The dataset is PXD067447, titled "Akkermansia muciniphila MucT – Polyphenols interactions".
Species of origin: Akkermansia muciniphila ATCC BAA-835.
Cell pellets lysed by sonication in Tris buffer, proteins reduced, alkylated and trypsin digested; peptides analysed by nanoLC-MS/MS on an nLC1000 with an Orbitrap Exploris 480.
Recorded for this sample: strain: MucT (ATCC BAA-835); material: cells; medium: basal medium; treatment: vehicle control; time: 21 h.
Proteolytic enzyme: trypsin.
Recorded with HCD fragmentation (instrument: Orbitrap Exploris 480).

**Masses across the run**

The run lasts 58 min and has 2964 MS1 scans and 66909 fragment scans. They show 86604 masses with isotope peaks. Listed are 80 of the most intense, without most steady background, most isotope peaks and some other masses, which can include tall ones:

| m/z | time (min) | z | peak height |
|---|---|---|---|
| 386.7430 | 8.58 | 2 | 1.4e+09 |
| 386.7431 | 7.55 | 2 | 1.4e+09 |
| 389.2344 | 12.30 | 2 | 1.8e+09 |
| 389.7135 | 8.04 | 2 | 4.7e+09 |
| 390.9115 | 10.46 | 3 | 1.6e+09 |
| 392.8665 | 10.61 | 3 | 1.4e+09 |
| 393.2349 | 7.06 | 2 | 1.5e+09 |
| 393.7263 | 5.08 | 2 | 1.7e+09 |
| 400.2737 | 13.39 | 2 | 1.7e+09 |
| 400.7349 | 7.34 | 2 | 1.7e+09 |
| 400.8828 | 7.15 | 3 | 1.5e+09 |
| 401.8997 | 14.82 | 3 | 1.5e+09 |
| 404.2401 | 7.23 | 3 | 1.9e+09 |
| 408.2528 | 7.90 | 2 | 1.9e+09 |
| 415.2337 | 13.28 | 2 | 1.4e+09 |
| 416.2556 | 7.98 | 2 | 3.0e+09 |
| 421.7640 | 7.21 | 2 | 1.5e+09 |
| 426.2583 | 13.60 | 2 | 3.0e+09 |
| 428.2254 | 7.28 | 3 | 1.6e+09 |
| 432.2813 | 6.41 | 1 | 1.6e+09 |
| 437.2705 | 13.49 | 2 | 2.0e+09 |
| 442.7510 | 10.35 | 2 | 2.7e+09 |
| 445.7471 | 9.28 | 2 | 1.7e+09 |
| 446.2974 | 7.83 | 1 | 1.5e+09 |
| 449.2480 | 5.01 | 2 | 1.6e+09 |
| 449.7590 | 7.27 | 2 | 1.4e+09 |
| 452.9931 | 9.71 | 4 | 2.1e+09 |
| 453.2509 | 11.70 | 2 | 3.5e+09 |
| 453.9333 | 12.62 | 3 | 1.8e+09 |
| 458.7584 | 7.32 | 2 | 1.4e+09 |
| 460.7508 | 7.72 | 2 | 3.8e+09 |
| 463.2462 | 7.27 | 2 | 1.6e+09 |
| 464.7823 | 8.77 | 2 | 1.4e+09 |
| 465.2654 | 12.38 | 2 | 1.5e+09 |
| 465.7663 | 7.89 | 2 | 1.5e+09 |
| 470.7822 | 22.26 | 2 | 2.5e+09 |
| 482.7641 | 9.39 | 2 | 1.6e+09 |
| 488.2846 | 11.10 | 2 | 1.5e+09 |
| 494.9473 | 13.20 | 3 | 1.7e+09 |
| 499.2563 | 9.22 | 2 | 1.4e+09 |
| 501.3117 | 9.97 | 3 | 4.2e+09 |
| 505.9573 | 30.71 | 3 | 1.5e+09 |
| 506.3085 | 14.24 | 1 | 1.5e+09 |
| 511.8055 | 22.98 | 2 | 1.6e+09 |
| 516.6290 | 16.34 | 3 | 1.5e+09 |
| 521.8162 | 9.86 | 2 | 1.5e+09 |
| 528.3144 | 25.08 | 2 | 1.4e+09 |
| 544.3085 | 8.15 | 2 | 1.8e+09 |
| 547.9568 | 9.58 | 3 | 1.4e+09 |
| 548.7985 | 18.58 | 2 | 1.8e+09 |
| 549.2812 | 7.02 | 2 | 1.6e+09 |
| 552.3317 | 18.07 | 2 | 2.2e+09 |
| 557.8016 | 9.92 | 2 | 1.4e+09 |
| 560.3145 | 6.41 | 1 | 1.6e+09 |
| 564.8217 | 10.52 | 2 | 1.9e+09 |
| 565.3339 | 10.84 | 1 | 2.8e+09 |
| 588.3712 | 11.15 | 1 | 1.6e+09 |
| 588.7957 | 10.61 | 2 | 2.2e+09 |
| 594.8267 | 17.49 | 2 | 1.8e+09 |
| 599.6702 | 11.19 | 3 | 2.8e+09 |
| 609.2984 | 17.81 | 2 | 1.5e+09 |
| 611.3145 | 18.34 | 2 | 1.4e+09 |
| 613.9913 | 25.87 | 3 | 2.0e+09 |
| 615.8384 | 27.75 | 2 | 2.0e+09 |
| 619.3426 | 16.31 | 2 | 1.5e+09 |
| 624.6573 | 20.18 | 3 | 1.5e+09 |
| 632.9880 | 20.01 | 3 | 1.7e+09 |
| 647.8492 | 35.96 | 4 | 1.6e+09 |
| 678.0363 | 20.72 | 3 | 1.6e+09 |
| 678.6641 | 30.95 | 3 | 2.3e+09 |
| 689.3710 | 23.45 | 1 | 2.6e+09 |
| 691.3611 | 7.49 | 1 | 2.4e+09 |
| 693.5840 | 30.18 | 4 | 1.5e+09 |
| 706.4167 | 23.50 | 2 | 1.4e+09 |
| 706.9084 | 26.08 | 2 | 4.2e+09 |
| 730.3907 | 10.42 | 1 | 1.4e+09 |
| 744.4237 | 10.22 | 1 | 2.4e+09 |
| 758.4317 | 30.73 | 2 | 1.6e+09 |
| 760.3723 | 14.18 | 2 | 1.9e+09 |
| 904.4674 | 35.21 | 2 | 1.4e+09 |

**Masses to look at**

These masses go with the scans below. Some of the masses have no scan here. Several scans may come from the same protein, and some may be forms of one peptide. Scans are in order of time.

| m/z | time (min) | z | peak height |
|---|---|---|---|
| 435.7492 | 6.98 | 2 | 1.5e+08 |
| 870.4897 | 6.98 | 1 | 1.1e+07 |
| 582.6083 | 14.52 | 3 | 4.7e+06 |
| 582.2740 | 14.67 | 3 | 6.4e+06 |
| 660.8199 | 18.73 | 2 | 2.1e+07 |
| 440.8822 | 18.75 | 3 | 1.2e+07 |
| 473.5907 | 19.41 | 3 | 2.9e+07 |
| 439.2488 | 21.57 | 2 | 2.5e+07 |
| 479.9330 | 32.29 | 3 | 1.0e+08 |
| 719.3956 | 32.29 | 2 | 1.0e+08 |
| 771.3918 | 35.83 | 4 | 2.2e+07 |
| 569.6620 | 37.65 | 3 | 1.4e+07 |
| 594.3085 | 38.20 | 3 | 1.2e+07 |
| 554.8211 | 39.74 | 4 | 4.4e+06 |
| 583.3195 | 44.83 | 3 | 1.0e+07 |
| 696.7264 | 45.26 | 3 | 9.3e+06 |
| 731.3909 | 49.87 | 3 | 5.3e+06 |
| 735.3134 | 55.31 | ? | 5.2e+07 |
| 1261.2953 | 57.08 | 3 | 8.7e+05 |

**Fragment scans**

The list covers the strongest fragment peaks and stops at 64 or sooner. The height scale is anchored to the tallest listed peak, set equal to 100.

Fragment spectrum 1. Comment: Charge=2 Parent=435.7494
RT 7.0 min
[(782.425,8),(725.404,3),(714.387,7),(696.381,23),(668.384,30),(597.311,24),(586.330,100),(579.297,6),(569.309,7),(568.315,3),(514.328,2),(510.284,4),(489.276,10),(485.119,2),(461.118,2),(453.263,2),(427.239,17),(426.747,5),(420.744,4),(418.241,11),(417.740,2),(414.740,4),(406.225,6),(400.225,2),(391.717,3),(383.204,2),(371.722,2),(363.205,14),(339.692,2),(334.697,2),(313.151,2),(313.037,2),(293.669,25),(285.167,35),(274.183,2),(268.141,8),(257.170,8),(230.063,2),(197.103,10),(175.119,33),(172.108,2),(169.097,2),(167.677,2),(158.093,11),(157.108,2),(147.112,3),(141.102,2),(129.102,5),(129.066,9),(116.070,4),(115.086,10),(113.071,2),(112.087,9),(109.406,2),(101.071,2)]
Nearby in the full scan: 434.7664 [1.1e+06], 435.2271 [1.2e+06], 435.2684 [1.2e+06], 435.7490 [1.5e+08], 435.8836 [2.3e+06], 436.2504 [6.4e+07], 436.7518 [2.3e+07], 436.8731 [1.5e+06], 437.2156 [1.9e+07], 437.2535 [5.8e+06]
Leading candidate: AGRPAGSVR - confident, 99%
Marked peaks: a2 101.071, immonium R-NH3 112.087, b2 129.066, PA-CO internal 141.102, y1-H2O 157.108, y1-NH3 158.093, PA internal 169.097, y1 175.119, a3 257.170, b3-NH3 268.141, y2 274.183, b3 285.167, y6²⁺ 293.669, PAGS internal 313.151, b8-H2O²⁺ 339.692, y7-NH3²⁺ 363.205, y7²⁺ 371.722, y8-NH3²⁺ 391.717, y8²⁺ 400.225, y4 418.241, prec-H2O²⁺ 426.747, prec-NH3²⁺ 427.239, b5 453.263, y5 489.276, b6 510.284, y6-H2O 568.315, y6-NH3 569.309, b7-H2O 579.297, y6 586.330, b7 597.311, a8 668.384, b8 696.381, y7-NH3 725.404, y8-NH3 782.425

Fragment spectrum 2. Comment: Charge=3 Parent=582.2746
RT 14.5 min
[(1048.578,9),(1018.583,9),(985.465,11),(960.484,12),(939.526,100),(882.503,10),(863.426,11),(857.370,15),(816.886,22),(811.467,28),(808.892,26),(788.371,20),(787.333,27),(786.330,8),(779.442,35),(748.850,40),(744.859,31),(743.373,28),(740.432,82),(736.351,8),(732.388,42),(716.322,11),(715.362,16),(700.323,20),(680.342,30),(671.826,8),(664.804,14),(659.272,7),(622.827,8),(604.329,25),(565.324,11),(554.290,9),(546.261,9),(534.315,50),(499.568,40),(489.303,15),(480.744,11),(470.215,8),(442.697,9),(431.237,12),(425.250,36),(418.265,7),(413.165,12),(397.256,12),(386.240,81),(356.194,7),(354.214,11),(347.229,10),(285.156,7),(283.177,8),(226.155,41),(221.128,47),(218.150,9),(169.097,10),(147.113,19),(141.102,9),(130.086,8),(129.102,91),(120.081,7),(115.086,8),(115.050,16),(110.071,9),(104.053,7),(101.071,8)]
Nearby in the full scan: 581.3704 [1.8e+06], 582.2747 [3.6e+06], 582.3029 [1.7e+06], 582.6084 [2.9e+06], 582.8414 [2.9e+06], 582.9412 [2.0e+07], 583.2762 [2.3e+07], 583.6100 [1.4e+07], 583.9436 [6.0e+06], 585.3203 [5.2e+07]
Leading candidate: TFPAEDVKACHDAGQR - probable, 90%
Marked peaks: immonium Q 101.071, immonium H 110.071, immonium F 120.081, a2 221.128, y4 431.237, y14³⁺ 499.568, b5 546.261, y12²⁺ 664.804, y13²⁺ 700.323, y14²⁺ 748.850, y7 786.330, y8 857.370, y9 985.465
Probably mixed in: GGGSEDRQPMQDAASLK [z=3] - b2 115.050, y1 147.113, y3 347.229, y4 418.265, y5 489.303, y6 604.329, b7 659.272, y7 732.388, b8 787.333, y8 863.426, y9 960.484

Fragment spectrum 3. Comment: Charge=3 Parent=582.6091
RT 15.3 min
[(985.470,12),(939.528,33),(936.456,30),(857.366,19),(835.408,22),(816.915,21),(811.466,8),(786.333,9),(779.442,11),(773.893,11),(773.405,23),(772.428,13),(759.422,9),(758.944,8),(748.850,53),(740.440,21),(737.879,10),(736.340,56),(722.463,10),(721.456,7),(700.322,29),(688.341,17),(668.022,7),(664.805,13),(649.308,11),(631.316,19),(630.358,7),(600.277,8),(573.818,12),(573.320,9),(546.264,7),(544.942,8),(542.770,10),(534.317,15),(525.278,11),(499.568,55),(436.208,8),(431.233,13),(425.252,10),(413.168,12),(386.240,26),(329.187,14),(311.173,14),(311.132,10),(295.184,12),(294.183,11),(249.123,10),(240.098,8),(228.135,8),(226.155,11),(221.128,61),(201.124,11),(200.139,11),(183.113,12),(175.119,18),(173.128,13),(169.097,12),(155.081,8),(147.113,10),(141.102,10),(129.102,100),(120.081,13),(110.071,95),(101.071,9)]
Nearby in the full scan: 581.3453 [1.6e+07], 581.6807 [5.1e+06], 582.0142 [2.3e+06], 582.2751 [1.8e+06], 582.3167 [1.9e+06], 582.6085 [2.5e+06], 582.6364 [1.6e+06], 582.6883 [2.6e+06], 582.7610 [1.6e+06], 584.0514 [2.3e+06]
Leading candidate: TFPAEDVKACHDAGQR via the M+1 peak - confident, 99%
Marked peaks: immonium Q 101.071, immonium H 110.071, immonium F 120.081, y1 175.119, a2 221.128, b2 249.123, PAED internal 413.168, y4 431.233, b8-NH3²⁺ 436.208, y14³⁺ 499.568, y10²⁺ 542.770, b5 546.264, b11²⁺ 600.277, y12²⁺ 664.805, y13²⁺ 700.322, y14²⁺ 748.850, y7 786.333, y8 857.366, y9 985.470

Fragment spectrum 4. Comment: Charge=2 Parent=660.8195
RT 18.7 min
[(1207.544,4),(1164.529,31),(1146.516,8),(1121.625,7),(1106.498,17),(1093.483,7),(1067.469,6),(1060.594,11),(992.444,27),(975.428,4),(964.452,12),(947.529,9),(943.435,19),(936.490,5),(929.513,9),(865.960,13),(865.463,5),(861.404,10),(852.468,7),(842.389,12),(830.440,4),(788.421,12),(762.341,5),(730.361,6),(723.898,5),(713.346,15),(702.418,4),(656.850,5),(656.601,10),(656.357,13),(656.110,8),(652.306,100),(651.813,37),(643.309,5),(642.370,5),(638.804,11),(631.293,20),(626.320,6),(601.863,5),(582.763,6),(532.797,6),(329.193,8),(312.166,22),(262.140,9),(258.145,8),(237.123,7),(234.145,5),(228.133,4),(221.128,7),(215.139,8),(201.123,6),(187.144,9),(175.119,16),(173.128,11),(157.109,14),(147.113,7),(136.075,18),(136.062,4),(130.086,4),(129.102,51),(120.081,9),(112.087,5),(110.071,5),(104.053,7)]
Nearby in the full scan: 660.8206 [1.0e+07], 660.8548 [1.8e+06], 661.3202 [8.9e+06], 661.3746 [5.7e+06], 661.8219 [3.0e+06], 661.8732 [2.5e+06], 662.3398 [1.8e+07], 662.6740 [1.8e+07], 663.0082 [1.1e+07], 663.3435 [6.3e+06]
Leading candidate: RPGFTGNMMPGR - confident, 99%
Marked peaks: immonium M 104.053, immonium R-NH3 112.087, immonium F 120.081, y1-H2O 157.109, y1 175.119, y3-NH3 312.166, y3 329.193, y11²⁺ 582.763, prec-H2O²⁺ 651.813, prec-NH3²⁺ 652.306, b7 730.361, y7 762.341, b8 861.404, a9 964.452, b9 992.444, y10 1067.469, b11 1146.516, y11 1164.529

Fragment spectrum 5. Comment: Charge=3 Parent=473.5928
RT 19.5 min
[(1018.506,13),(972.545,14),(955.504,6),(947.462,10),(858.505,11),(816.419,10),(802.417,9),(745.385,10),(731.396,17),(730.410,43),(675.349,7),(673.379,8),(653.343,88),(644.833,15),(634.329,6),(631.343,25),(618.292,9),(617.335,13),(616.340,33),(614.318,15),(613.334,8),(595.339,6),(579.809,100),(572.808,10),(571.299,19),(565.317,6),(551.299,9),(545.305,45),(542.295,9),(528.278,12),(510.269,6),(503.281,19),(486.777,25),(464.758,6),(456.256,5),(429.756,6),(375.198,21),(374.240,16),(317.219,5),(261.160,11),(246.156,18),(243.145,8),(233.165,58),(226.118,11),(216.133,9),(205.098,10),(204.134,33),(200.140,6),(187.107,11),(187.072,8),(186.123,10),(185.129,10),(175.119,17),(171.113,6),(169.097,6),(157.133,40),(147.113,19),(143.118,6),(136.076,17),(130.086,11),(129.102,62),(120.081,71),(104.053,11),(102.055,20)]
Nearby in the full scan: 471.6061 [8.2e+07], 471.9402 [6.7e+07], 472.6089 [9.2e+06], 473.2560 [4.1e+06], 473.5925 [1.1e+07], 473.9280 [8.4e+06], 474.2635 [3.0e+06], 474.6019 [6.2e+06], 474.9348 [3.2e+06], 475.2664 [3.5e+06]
Leading candidate: IFGENKVQEGLGK - confident, 99%
Marked peaks: immonium E 102.055, immonium F 120.081, y1-H2O 129.102, y1-NH3 130.086, GL-CO internal 143.118, y1 147.113, GL internal 171.113, y2-H2O 186.123, GE internal 187.072, y2-NH3 187.107, y2 204.134, FG internal 205.098, a2 233.165, NK internal 243.145, b2 261.160, y3 317.219, y4 374.240, y8²⁺ 429.756, y9²⁺ 486.777, y5 503.281, y10-H2O²⁺ 542.295, y10²⁺ 551.299, y11-NH3²⁺ 571.299, y11²⁺ 579.809, y6-H2O 613.334, y6-NH3 614.318, y6 631.343, y12-NH3²⁺ 644.833, y12²⁺ 653.343, y7 730.410, y8 858.505, y9 972.545
Probably mixed in: AISKAMAEAGLEAR [z=3] - y1 175.119, b2 185.129, y2 246.156, y3 375.198, y5 545.305, y6 616.340, y7 745.385, b8 802.417, y8 816.419, y9 947.462

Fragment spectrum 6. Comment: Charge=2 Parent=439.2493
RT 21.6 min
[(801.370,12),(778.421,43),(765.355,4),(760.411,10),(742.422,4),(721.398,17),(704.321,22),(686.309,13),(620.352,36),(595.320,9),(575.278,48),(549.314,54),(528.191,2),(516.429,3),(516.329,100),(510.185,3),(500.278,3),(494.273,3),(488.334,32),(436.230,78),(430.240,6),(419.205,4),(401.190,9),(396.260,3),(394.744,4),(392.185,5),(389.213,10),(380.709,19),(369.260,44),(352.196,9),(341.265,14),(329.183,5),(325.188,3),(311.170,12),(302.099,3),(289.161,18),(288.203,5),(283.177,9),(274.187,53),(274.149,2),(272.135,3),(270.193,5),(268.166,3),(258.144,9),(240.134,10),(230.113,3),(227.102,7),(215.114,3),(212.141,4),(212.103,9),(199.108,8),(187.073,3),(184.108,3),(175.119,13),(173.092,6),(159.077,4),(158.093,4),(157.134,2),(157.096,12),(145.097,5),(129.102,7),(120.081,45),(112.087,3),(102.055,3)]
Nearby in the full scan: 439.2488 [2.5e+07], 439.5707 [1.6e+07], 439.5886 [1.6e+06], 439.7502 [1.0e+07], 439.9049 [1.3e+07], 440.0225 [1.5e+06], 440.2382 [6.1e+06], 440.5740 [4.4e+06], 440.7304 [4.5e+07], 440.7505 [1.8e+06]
Leading candidate: VGTAIFGGR - confident, 99%
Marked peaks: immonium R-NH3 112.087, immonium F 120.081, a2 129.102, TA-CO internal 145.097, b2 157.096, y1-NH3 158.093, GT internal 159.077, TA internal 173.092, y1 175.119, GTA-H2O internal 212.103, y2-NH3 215.114, GTA internal 230.113, b3-H2O 240.134, b3 258.144, y3-NH3 272.135, y3 289.161, b4-H2O 311.170, b4 329.183, y7-H2O²⁺ 352.196, y8-H2O²⁺ 380.709, y4-NH3 419.205, prec-H2O²⁺ 430.240, y4 436.230, y5 549.314, y6 620.352, y7 721.398, y8-H2O 760.411, y8 778.421
Probably mixed in: RIVFPEGEDVR [z=3] - b2 270.193, y2 274.187, b3 369.260, y3 389.213, b4 516.329, y5 575.278, y6 704.321, b6 742.422, y7 801.370

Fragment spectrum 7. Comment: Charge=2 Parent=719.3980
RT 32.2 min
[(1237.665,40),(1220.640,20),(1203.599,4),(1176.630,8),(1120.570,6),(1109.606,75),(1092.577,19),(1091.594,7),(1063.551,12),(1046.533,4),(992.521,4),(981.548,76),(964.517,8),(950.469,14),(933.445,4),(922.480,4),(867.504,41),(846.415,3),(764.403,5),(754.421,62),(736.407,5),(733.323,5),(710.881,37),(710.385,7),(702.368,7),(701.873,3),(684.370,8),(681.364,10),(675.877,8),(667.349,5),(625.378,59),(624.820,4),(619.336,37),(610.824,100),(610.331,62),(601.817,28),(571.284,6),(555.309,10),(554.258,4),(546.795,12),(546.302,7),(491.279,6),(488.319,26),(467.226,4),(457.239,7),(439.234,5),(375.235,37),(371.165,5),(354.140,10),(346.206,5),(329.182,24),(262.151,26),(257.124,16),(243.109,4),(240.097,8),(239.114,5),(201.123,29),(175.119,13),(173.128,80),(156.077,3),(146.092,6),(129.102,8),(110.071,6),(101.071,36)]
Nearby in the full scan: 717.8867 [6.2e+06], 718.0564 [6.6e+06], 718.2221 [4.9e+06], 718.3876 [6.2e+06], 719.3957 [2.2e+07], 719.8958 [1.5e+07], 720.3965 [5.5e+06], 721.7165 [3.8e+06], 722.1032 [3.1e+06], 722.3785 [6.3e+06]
Leading candidate: SIQQNLEHILSR - confident, 99%
Marked peaks: immonium Q 101.071, immonium H 110.071, a2 173.128, y1 175.119, b2 201.123, QN internal 243.109, QQ internal 257.124, y2 262.151, b3 329.182, QQN internal 371.165, y3 375.235, b4-H2O 439.234, b4 457.239, b8-NH3²⁺ 467.226, y4 488.319, y8²⁺ 491.279, y9-H2O²⁺ 546.302, y9-NH3²⁺ 546.795, b5-NH3 554.258, y9²⁺ 555.309, b5 571.284, y10-H2O²⁺ 610.331, y10-NH3²⁺ 610.824, y10²⁺ 619.336, y5 625.378, y11²⁺ 675.877, b6 684.370, prec-H2O²⁺ 710.385, prec-NH3²⁺ 710.881, y6-H2O 736.407, y6 754.421, y7 867.504, a8 922.480, b8-NH3 933.445, b8 950.469, y8-NH3 964.517, y8 981.548, b9-NH3 1046.533, b9 1063.551, y9-H2O 1091.594, y9-NH3 1092.577, y9 1109.606, b10 1176.630, y10-NH3 1220.640, y10 1237.665

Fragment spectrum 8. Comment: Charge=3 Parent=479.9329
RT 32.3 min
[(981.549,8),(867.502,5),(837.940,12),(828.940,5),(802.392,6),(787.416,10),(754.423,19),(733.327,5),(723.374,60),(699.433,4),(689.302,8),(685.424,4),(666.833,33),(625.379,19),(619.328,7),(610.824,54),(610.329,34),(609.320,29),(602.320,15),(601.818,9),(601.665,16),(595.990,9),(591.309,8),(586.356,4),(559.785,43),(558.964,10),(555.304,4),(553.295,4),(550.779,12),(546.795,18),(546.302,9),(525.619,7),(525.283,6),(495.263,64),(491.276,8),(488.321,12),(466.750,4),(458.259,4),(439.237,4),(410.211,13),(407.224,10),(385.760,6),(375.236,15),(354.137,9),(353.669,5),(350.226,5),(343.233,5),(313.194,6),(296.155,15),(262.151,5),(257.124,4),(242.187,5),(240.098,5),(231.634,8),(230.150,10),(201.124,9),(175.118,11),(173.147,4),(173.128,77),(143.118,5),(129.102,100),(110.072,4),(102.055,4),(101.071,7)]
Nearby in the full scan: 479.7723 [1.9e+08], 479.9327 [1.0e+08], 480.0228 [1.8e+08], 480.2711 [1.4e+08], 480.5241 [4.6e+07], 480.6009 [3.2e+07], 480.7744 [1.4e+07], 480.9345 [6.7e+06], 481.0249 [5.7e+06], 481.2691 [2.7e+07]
Same neutral mass as scan 7, at another charge and at about the same time. The peaks in common include that scan's y4, y5, y6, y7, y8, y8²⁺, y9²⁺ and y10²⁺.
Leading candidate: SIQQNLEHILSR - confident, 99%
Marked peaks: immonium Q 101.071, immonium E 102.055, immonium H 110.072, a2 173.128, y1 175.118, b2 201.124, y2 262.151, y5²⁺ 313.194, y3 375.236, b4-H2O 439.237, y4 488.321, y8²⁺ 491.276, y9-H2O²⁺ 546.302, y9-NH3²⁺ 546.795, y9²⁺ 555.304, y10-H2O²⁺ 610.329, y10-NH3²⁺ 610.824, y10²⁺ 619.328, y5 625.379, y6 754.423, y7 867.502, y8 981.549

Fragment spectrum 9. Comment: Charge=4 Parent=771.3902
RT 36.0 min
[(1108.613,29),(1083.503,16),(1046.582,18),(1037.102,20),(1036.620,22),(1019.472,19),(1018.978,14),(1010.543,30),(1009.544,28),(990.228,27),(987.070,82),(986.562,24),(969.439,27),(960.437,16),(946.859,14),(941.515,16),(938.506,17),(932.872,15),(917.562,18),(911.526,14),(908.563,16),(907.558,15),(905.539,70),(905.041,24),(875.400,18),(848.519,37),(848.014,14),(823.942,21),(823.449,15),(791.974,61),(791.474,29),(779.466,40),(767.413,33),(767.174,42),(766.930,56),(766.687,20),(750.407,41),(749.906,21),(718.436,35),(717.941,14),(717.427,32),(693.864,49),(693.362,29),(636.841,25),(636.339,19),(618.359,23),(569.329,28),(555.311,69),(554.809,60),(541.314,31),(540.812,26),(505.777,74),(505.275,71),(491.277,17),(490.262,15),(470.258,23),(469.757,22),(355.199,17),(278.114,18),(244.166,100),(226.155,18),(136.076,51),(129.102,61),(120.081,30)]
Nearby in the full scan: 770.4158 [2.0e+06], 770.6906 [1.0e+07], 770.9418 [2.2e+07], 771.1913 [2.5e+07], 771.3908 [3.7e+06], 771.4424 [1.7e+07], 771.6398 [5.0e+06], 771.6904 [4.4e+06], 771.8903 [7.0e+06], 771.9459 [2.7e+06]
Leading candidate: RPGFTGNMMPGRNAFDTSVETVVKDSLR - probable, 90%
Marked peaks: immonium F 120.081, y4 490.262, y5 618.359, y6 717.427, b16²⁺ 875.400, b18-H2O²⁺ 960.437, b18²⁺ 969.439, b19²⁺ 1018.978, b19²⁺+i 1019.472, y9 1046.582, b20²⁺ 1083.503
Probably mixed in: LGDKRPAAEAVYNLFINATKKPLPVEPK [z=4] - y2 244.166, y5 569.329, y7 779.466, y8 907.558, b9 938.506, b10 1009.544, b11 1108.613

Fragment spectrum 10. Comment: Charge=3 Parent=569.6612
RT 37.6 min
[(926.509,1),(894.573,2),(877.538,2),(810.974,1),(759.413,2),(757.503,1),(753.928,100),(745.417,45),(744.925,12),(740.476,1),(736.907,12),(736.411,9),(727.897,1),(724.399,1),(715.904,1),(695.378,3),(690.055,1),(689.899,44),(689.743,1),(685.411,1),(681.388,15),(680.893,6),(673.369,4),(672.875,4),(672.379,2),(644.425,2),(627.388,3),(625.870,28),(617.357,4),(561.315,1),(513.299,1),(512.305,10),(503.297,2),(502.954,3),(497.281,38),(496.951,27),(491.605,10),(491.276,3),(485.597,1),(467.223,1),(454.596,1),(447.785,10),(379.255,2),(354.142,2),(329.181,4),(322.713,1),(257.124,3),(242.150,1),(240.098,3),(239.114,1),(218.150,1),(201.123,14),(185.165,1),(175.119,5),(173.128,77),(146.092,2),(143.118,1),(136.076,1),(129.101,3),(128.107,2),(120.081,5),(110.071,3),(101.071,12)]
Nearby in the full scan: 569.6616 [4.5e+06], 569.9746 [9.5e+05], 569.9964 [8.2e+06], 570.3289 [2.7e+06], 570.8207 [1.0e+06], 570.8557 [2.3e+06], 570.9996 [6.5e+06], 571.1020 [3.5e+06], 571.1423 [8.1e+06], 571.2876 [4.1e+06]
Against scan 7, this peptide measures about 269.18 Da heavier. Shared peaks include that scan's b2, b3 and y1. Shifted by that mass, divided by the ion's charge: that scan's y3 to 644.425 (y5 here), y4 to 757.503 (y6 here), y8²⁺ to 625.870 (y10²⁺ here), y9²⁺ to 689.899 (y11²⁺ here), y10²⁺ to 753.928 (y12²⁺ here).
Leading candidate: SIQQNLEHILSRIR - confident, 99%
Marked peaks: immonium Q 101.071, immonium H 110.071, a2 173.128, y1 175.119, b2 201.123, IQ internal 242.150, QQ internal 257.124, y5²⁺ 322.713, b3 329.181, y6²⁺ 379.255, y7²⁺ 447.785, b8-NH3²⁺ 467.223, y12³⁺ 502.954, y8-H2O²⁺ 503.297, y8²⁺ 512.305, y10-NH3²⁺ 617.357, y10²⁺ 625.870, y5-NH3 627.388, y5 644.425, y11-H2O²⁺ 680.893, y11-NH3²⁺ 681.388, y11²⁺ 689.899, y6-NH3 740.476, y12-H2O²⁺ 744.925, y12-NH3²⁺ 745.417, y12²⁺ 753.928, y6 757.503, y7-NH3 877.538

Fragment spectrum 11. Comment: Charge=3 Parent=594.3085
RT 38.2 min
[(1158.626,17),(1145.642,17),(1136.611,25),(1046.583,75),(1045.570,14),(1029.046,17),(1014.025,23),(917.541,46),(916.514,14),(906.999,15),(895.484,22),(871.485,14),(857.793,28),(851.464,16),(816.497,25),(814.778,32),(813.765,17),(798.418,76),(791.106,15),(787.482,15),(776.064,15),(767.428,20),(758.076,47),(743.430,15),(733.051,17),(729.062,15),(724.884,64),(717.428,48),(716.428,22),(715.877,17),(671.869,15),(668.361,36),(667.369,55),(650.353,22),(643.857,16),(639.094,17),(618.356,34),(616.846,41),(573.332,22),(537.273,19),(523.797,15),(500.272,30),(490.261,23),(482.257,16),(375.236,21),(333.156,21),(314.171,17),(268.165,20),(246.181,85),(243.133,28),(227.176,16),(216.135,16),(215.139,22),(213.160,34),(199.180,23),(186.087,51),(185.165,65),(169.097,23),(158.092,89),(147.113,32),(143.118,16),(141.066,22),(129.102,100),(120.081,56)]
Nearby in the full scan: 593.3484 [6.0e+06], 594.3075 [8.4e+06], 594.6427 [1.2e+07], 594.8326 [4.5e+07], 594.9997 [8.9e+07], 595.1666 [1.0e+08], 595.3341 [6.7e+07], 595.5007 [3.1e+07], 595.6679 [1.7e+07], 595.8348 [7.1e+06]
Compared with scan 9, the neutral mass is about 1301.63 Da lighter. Shared peaks include scan 9's y4, y5, y6 and y9.
Leading candidate: NAFDTSVETVVKDSLR - confident, 99%
Marked peaks: immonium F 120.081, a2 158.092, b2 186.087, b3 333.156, y3 375.236, y4 490.261, y9²⁺ 523.797, y10²⁺ 573.332, y11²⁺ 616.846, y5 618.356, y12²⁺ 667.369, y13-H2O²⁺ 715.877, y6 717.428, y13²⁺ 724.884, y14²⁺ 798.418, y7 816.497, y8 917.541, y9 1046.583, y10 1145.642

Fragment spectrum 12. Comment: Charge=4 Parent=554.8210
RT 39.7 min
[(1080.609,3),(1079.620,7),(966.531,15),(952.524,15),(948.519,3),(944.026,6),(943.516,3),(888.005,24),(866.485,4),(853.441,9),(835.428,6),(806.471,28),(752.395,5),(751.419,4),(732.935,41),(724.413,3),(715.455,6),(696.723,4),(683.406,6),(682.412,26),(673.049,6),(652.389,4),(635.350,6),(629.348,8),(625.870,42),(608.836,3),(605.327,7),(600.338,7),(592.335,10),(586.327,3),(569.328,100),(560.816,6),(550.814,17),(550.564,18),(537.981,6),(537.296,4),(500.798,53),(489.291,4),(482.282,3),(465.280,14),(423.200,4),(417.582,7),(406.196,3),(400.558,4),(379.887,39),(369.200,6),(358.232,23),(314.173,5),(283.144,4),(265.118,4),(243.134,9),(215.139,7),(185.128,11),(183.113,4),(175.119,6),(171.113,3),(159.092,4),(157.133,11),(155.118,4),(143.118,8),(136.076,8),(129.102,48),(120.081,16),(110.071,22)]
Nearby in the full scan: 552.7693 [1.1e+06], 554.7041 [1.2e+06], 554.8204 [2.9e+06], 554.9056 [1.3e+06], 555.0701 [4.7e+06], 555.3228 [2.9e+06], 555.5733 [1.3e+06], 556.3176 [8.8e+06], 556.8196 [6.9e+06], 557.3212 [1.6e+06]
Leading candidate: KALEYFTLIHAVDSLRLAR - confident, 99%
Marked peaks: immonium H 110.071, immonium F 120.081, immonium Y 136.076, AL-CO internal 157.133, y1 175.119, b2-NH3 183.113, AL internal 185.128, TL internal 215.139, LE internal 243.134, ALE internal 314.173, y6²⁺ 358.232, y10³⁺ 379.887, LEY internal 406.196, y11³⁺ 417.582, HAVD internal 423.200, y8²⁺ 465.280, y9²⁺ 500.798, y14³⁺ 537.981, prec-NH3⁴⁺ 550.564, prec-NH3⁴⁺+i 550.814, y10-NH3²⁺ 560.816, y10²⁺ 569.328, y15³⁺ 592.335, b5 605.327, b10²⁺ 608.836, y11²⁺ 625.870, y16³⁺ 635.350, y17³⁺ 673.049, y12²⁺ 682.412, y18³⁺ 696.723, y6 715.455, y13-NH3²⁺ 724.413, y13²⁺ 732.935, b6 752.395, y14²⁺ 806.471, b7-H2O 835.428, b7 853.441, y15²⁺ 888.005, y16-H2O²⁺ 943.516, y16-H2O²⁺+i 944.026, b8-H2O 948.519, y16²⁺ 952.524, b8 966.531, b9 1079.620
Probably mixed in: AVTKEWDEWKALLPHVDVGLLHGR [z=5] - b2 171.113, y3 369.200, y4 482.282, y6 652.389, y8 866.485

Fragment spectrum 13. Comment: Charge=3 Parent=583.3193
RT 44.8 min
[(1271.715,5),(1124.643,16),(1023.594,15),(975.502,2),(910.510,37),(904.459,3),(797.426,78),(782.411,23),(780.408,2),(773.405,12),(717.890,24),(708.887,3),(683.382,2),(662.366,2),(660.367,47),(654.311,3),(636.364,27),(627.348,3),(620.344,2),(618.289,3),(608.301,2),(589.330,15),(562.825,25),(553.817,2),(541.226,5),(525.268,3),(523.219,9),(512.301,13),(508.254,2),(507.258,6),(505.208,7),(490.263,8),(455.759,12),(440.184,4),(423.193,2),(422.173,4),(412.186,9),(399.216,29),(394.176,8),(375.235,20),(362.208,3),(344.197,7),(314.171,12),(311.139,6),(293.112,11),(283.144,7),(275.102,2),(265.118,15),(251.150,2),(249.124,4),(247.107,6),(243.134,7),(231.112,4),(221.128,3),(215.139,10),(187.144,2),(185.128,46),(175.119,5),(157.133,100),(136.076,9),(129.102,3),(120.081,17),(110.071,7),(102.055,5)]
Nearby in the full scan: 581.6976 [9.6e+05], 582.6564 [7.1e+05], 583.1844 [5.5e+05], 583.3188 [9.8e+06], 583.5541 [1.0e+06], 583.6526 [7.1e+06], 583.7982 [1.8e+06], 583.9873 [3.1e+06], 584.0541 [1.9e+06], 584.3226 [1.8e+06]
Leading candidate: ALEYFTLIHAVDSLR - confident, 99%
Marked peaks: immonium E 102.055, immonium H 110.071, immonium F 120.081, immonium Y 136.076, a2 157.133, y1 175.119, b2 185.128, TL-CO internal 187.144, TL internal 215.139, FT-CO internal 221.128, FT-H2O internal 231.112, LE internal 243.134, FT internal 249.124, IH internal 251.150, EY-CO internal 265.118, EY-H2O internal 275.102, YF-CO internal 283.144, EY internal 293.112, YF internal 311.139, b3 314.171, FTL-H2O internal 344.197, FTL internal 362.208, y3 375.235, YFT-H2O internal 394.176, y7²⁺ 399.216, YFT internal 412.186, EYF-H2O internal 422.173, EYF internal 440.184, y8²⁺ 455.759, y4 490.263, y9²⁺ 512.301, YFTL internal 525.268, EYFT internal 541.226, y10-H2O²⁺ 553.817, y10²⁺ 562.825, y5 589.330, y11-H2O²⁺ 627.348, y11²⁺ 636.364, y6 660.367, y12-H2O²⁺ 708.887, y12²⁺ 717.890, y13-H2O²⁺ 773.405, y13²⁺ 782.411, y7 797.426, y8 910.510, y9 1023.594, y10 1124.643, y11 1271.715

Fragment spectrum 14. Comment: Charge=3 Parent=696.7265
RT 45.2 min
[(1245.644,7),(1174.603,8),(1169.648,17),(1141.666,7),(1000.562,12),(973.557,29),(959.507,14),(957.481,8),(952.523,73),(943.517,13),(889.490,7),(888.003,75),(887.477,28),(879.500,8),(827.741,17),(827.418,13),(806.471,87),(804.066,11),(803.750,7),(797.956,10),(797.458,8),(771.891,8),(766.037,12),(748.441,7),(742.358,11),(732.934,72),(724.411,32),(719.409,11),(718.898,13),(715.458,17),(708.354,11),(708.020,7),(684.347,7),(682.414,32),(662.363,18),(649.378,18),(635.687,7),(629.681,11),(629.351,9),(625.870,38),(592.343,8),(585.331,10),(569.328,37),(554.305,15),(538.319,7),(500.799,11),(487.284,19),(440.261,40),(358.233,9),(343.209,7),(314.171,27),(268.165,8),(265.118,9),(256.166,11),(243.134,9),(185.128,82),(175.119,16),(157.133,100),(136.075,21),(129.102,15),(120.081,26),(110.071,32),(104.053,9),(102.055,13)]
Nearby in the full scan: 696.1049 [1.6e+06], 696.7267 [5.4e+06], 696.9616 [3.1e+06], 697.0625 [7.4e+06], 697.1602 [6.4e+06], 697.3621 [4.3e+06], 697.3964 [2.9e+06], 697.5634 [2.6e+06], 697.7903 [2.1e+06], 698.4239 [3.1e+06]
Against scan 12, this peptide measures about 128.10 Da lighter. The peaks in common include that scan's y9²⁺, y10²⁺, y11²⁺, y12²⁺, y13²⁺, y14²⁺, y15²⁺ and y16²⁺.
Leading candidate: ALEYFTLIHAVDSLRLAR - confident, 99%
Marked peaks: immonium E 102.055, immonium H 110.071, immonium F 120.081, immonium Y 136.075, a2 157.133, y1 175.119, b2 185.128, LE internal 243.134, b3 314.171, y6²⁺ 358.233, y9²⁺ 500.799, y10²⁺ 569.328, y11²⁺ 625.870, y12²⁺ 682.414, y6 715.458, y13²⁺ 732.934, y14-H2O²⁺ 797.458, y14-NH3²⁺ 797.956, y14²⁺ 806.471, y15²⁺ 888.003, y16-H2O²⁺ 943.517, y16²⁺ 952.523
Probably mixed in: LAALFDEHGALDRLQGFVSGHACALYGLNPPAR [z=5] - b3 256.166, y3 343.209, y4 440.261, y5 554.305, y7 724.411, y8 887.477, y9 1000.562, y11 1174.603, y12 1245.644

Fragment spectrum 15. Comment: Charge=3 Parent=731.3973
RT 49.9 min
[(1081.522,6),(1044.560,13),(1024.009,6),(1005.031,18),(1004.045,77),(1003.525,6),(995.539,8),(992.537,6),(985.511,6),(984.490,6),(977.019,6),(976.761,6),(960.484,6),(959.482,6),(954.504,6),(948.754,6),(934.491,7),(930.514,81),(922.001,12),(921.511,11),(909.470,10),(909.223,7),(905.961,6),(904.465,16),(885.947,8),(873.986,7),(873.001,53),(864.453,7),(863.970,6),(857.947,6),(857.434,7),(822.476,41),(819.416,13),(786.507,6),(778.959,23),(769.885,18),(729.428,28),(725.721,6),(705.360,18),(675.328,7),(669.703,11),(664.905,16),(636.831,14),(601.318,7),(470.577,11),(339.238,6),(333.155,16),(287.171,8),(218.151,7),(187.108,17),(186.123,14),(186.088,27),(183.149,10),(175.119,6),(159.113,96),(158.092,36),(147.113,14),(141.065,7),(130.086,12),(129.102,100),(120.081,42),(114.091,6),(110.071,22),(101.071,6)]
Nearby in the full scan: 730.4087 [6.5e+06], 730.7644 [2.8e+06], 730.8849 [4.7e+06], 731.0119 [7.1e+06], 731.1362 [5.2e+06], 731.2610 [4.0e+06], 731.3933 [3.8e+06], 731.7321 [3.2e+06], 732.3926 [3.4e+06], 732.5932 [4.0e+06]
Against scan 11, this peptide measures about 411.27 Da heavier. Recurring here: that scan's b2 and b3. Moved by the same mass, divided by the ion's charge: that scan's y9²⁺ to 729.428 (y13²⁺ here), y10²⁺ to 778.959 (y14²⁺ here), y11²⁺ to 822.476 (y15²⁺ here), y12²⁺ to 873.001 (y16²⁺ here), y13²⁺ to 930.514 (y17²⁺ here).
Leading candidate: NAFDTSVETVVKDSLRALAR - probable, 90%
Marked peaks: immonium F 120.081, a2 158.092, SV-CO internal 159.113, y1 175.119, b2 186.088, SV internal 187.108, b3 333.155, y12²⁺ 664.905, y18³⁺ 669.703, prec-NH3³⁺ 725.721, y13²⁺ 729.428, y14²⁺ 778.959, y15²⁺ 822.476, y16²⁺ 873.001, y17-H2O²⁺ 921.511, y17-NH3²⁺ 922.001, y17²⁺ 930.514, y18-NH3²⁺ 995.539, y18²⁺ 1004.045

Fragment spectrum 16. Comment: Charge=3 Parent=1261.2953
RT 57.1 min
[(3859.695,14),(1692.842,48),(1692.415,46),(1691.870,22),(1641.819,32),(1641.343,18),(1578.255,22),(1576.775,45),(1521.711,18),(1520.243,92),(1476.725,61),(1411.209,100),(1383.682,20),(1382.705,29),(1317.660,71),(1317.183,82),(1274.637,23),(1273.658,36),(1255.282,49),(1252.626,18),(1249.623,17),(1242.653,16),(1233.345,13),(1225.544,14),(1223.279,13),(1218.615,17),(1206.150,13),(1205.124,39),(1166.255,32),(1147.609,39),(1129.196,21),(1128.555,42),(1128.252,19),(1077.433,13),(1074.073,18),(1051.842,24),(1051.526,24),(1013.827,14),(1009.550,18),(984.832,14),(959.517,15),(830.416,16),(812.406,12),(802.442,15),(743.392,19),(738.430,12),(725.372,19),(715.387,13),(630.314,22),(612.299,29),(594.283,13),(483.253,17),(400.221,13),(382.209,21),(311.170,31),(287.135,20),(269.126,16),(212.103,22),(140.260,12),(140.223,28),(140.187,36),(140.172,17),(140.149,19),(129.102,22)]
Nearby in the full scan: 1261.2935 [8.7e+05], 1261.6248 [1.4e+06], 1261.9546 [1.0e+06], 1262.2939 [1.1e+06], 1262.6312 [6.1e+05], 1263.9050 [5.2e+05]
Leading candidate: GGATLTELSMGMSHDFETAIEEGATLVRVGTAIFGGR - probable, 90%
Marked peaks: b4-H2O 269.126, b4 287.135, b5-H2O 382.209, b5 400.221, b6-H2O 483.253, b7-H2O 612.299, b7 630.314, b8-H2O 725.372, b8 743.392, y16²⁺ 802.442, b9-H2O 812.406, b9 830.416, y20²⁺ 1009.550, y21²⁺ 1074.073, y22²⁺ 1147.609, y23²⁺ 1205.124, y35³⁺ 1223.279, prec-H2O³⁺ 1255.282, y24²⁺ 1273.658, y25²⁺ 1317.183, y26²⁺ 1382.705, y27²⁺ 1411.209, y28²⁺ 1476.725, y29²⁺ 1520.243, y30²⁺ 1576.775

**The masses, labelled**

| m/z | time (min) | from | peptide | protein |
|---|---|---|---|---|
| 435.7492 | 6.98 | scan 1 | AGRPAGSVR | Pyridoxal phosphate homeostasis protein (B2UMM5) |
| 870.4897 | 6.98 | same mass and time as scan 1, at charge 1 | AGRPAGSVR | Pyridoxal phosphate homeostasis protein (B2UMM5) |
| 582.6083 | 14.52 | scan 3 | TFPAEDVKACHDAGQR via the M+1 peak | Pyridoxal phosphate homeostasis protein (B2UMM5) |
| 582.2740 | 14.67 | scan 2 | TFPAEDVKACHDAGQR | Pyridoxal phosphate homeostasis protein (B2UMM5) |
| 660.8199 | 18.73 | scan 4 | RPGFTGNMMPGR | Short-chain dehydrogenase/reductase SDR (B2UMZ6) |
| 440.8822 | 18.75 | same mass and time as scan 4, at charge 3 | RPGFTGNMMPGR | Short-chain dehydrogenase/reductase SDR (B2UMZ6) |
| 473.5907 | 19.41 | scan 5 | IFGENKVQEGLGK | Pyridoxal phosphate homeostasis protein (B2UMM5) |
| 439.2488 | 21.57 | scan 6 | VGTAIFGGR | Pyridoxal phosphate homeostasis protein (B2UMM5) |
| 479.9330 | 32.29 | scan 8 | SIQQNLEHILSR | Pyridoxal phosphate homeostasis protein (B2UMM5) |
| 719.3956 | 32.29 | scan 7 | SIQQNLEHILSR | Pyridoxal phosphate homeostasis protein (B2UMM5) |
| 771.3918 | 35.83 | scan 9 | RPGFTGNMMPGRNAFDTSVETVVKDSLR | Short-chain dehydrogenase/reductase SDR (B2UMZ6) |
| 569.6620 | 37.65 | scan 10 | SIQQNLEHILSRIR | Pyridoxal phosphate homeostasis protein (B2UMM5) |
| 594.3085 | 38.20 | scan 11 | NAFDTSVETVVKDSLR | Short-chain dehydrogenase/reductase SDR (B2UMZ6) |
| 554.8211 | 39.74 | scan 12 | KALEYFTLIHAVDSLRLAR | Pyridoxal phosphate homeostasis protein (B2UMM5) |
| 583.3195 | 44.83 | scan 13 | ALEYFTLIHAVDSLR | Pyridoxal phosphate homeostasis protein (B2UMM5) |
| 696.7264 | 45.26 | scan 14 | ALEYFTLIHAVDSLRLAR | Pyridoxal phosphate homeostasis protein (B2UMM5) |
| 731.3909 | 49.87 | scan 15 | NAFDTSVETVVKDSLRALAR | Short-chain dehydrogenase/reductase SDR (B2UMZ6) |
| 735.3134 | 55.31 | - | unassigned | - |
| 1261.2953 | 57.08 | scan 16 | GGATLTELSMGMSHDFETAIEEGATLVRVGTAIFGGR | Pyridoxal phosphate homeostasis protein (B2UMM5) |

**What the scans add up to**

- Scans 1, 2, 3, 5, 6, 7, 8, 10, 12, 13, 14 and 16: 10 peptides of Pyridoxal phosphate homeostasis protein (Amuc_1763, B2UMM5). These scans cover residues 2-15, 21-29, 36-64, 87-105 and 189-225 of its 231 residues.
- Scans 4, 9, 11 and 15: 4 peptides of Short-chain dehydrogenase/reductase SDR (Amuc_0363, B2UMZ6). These scans cover residues 201-232 of its 281 residues.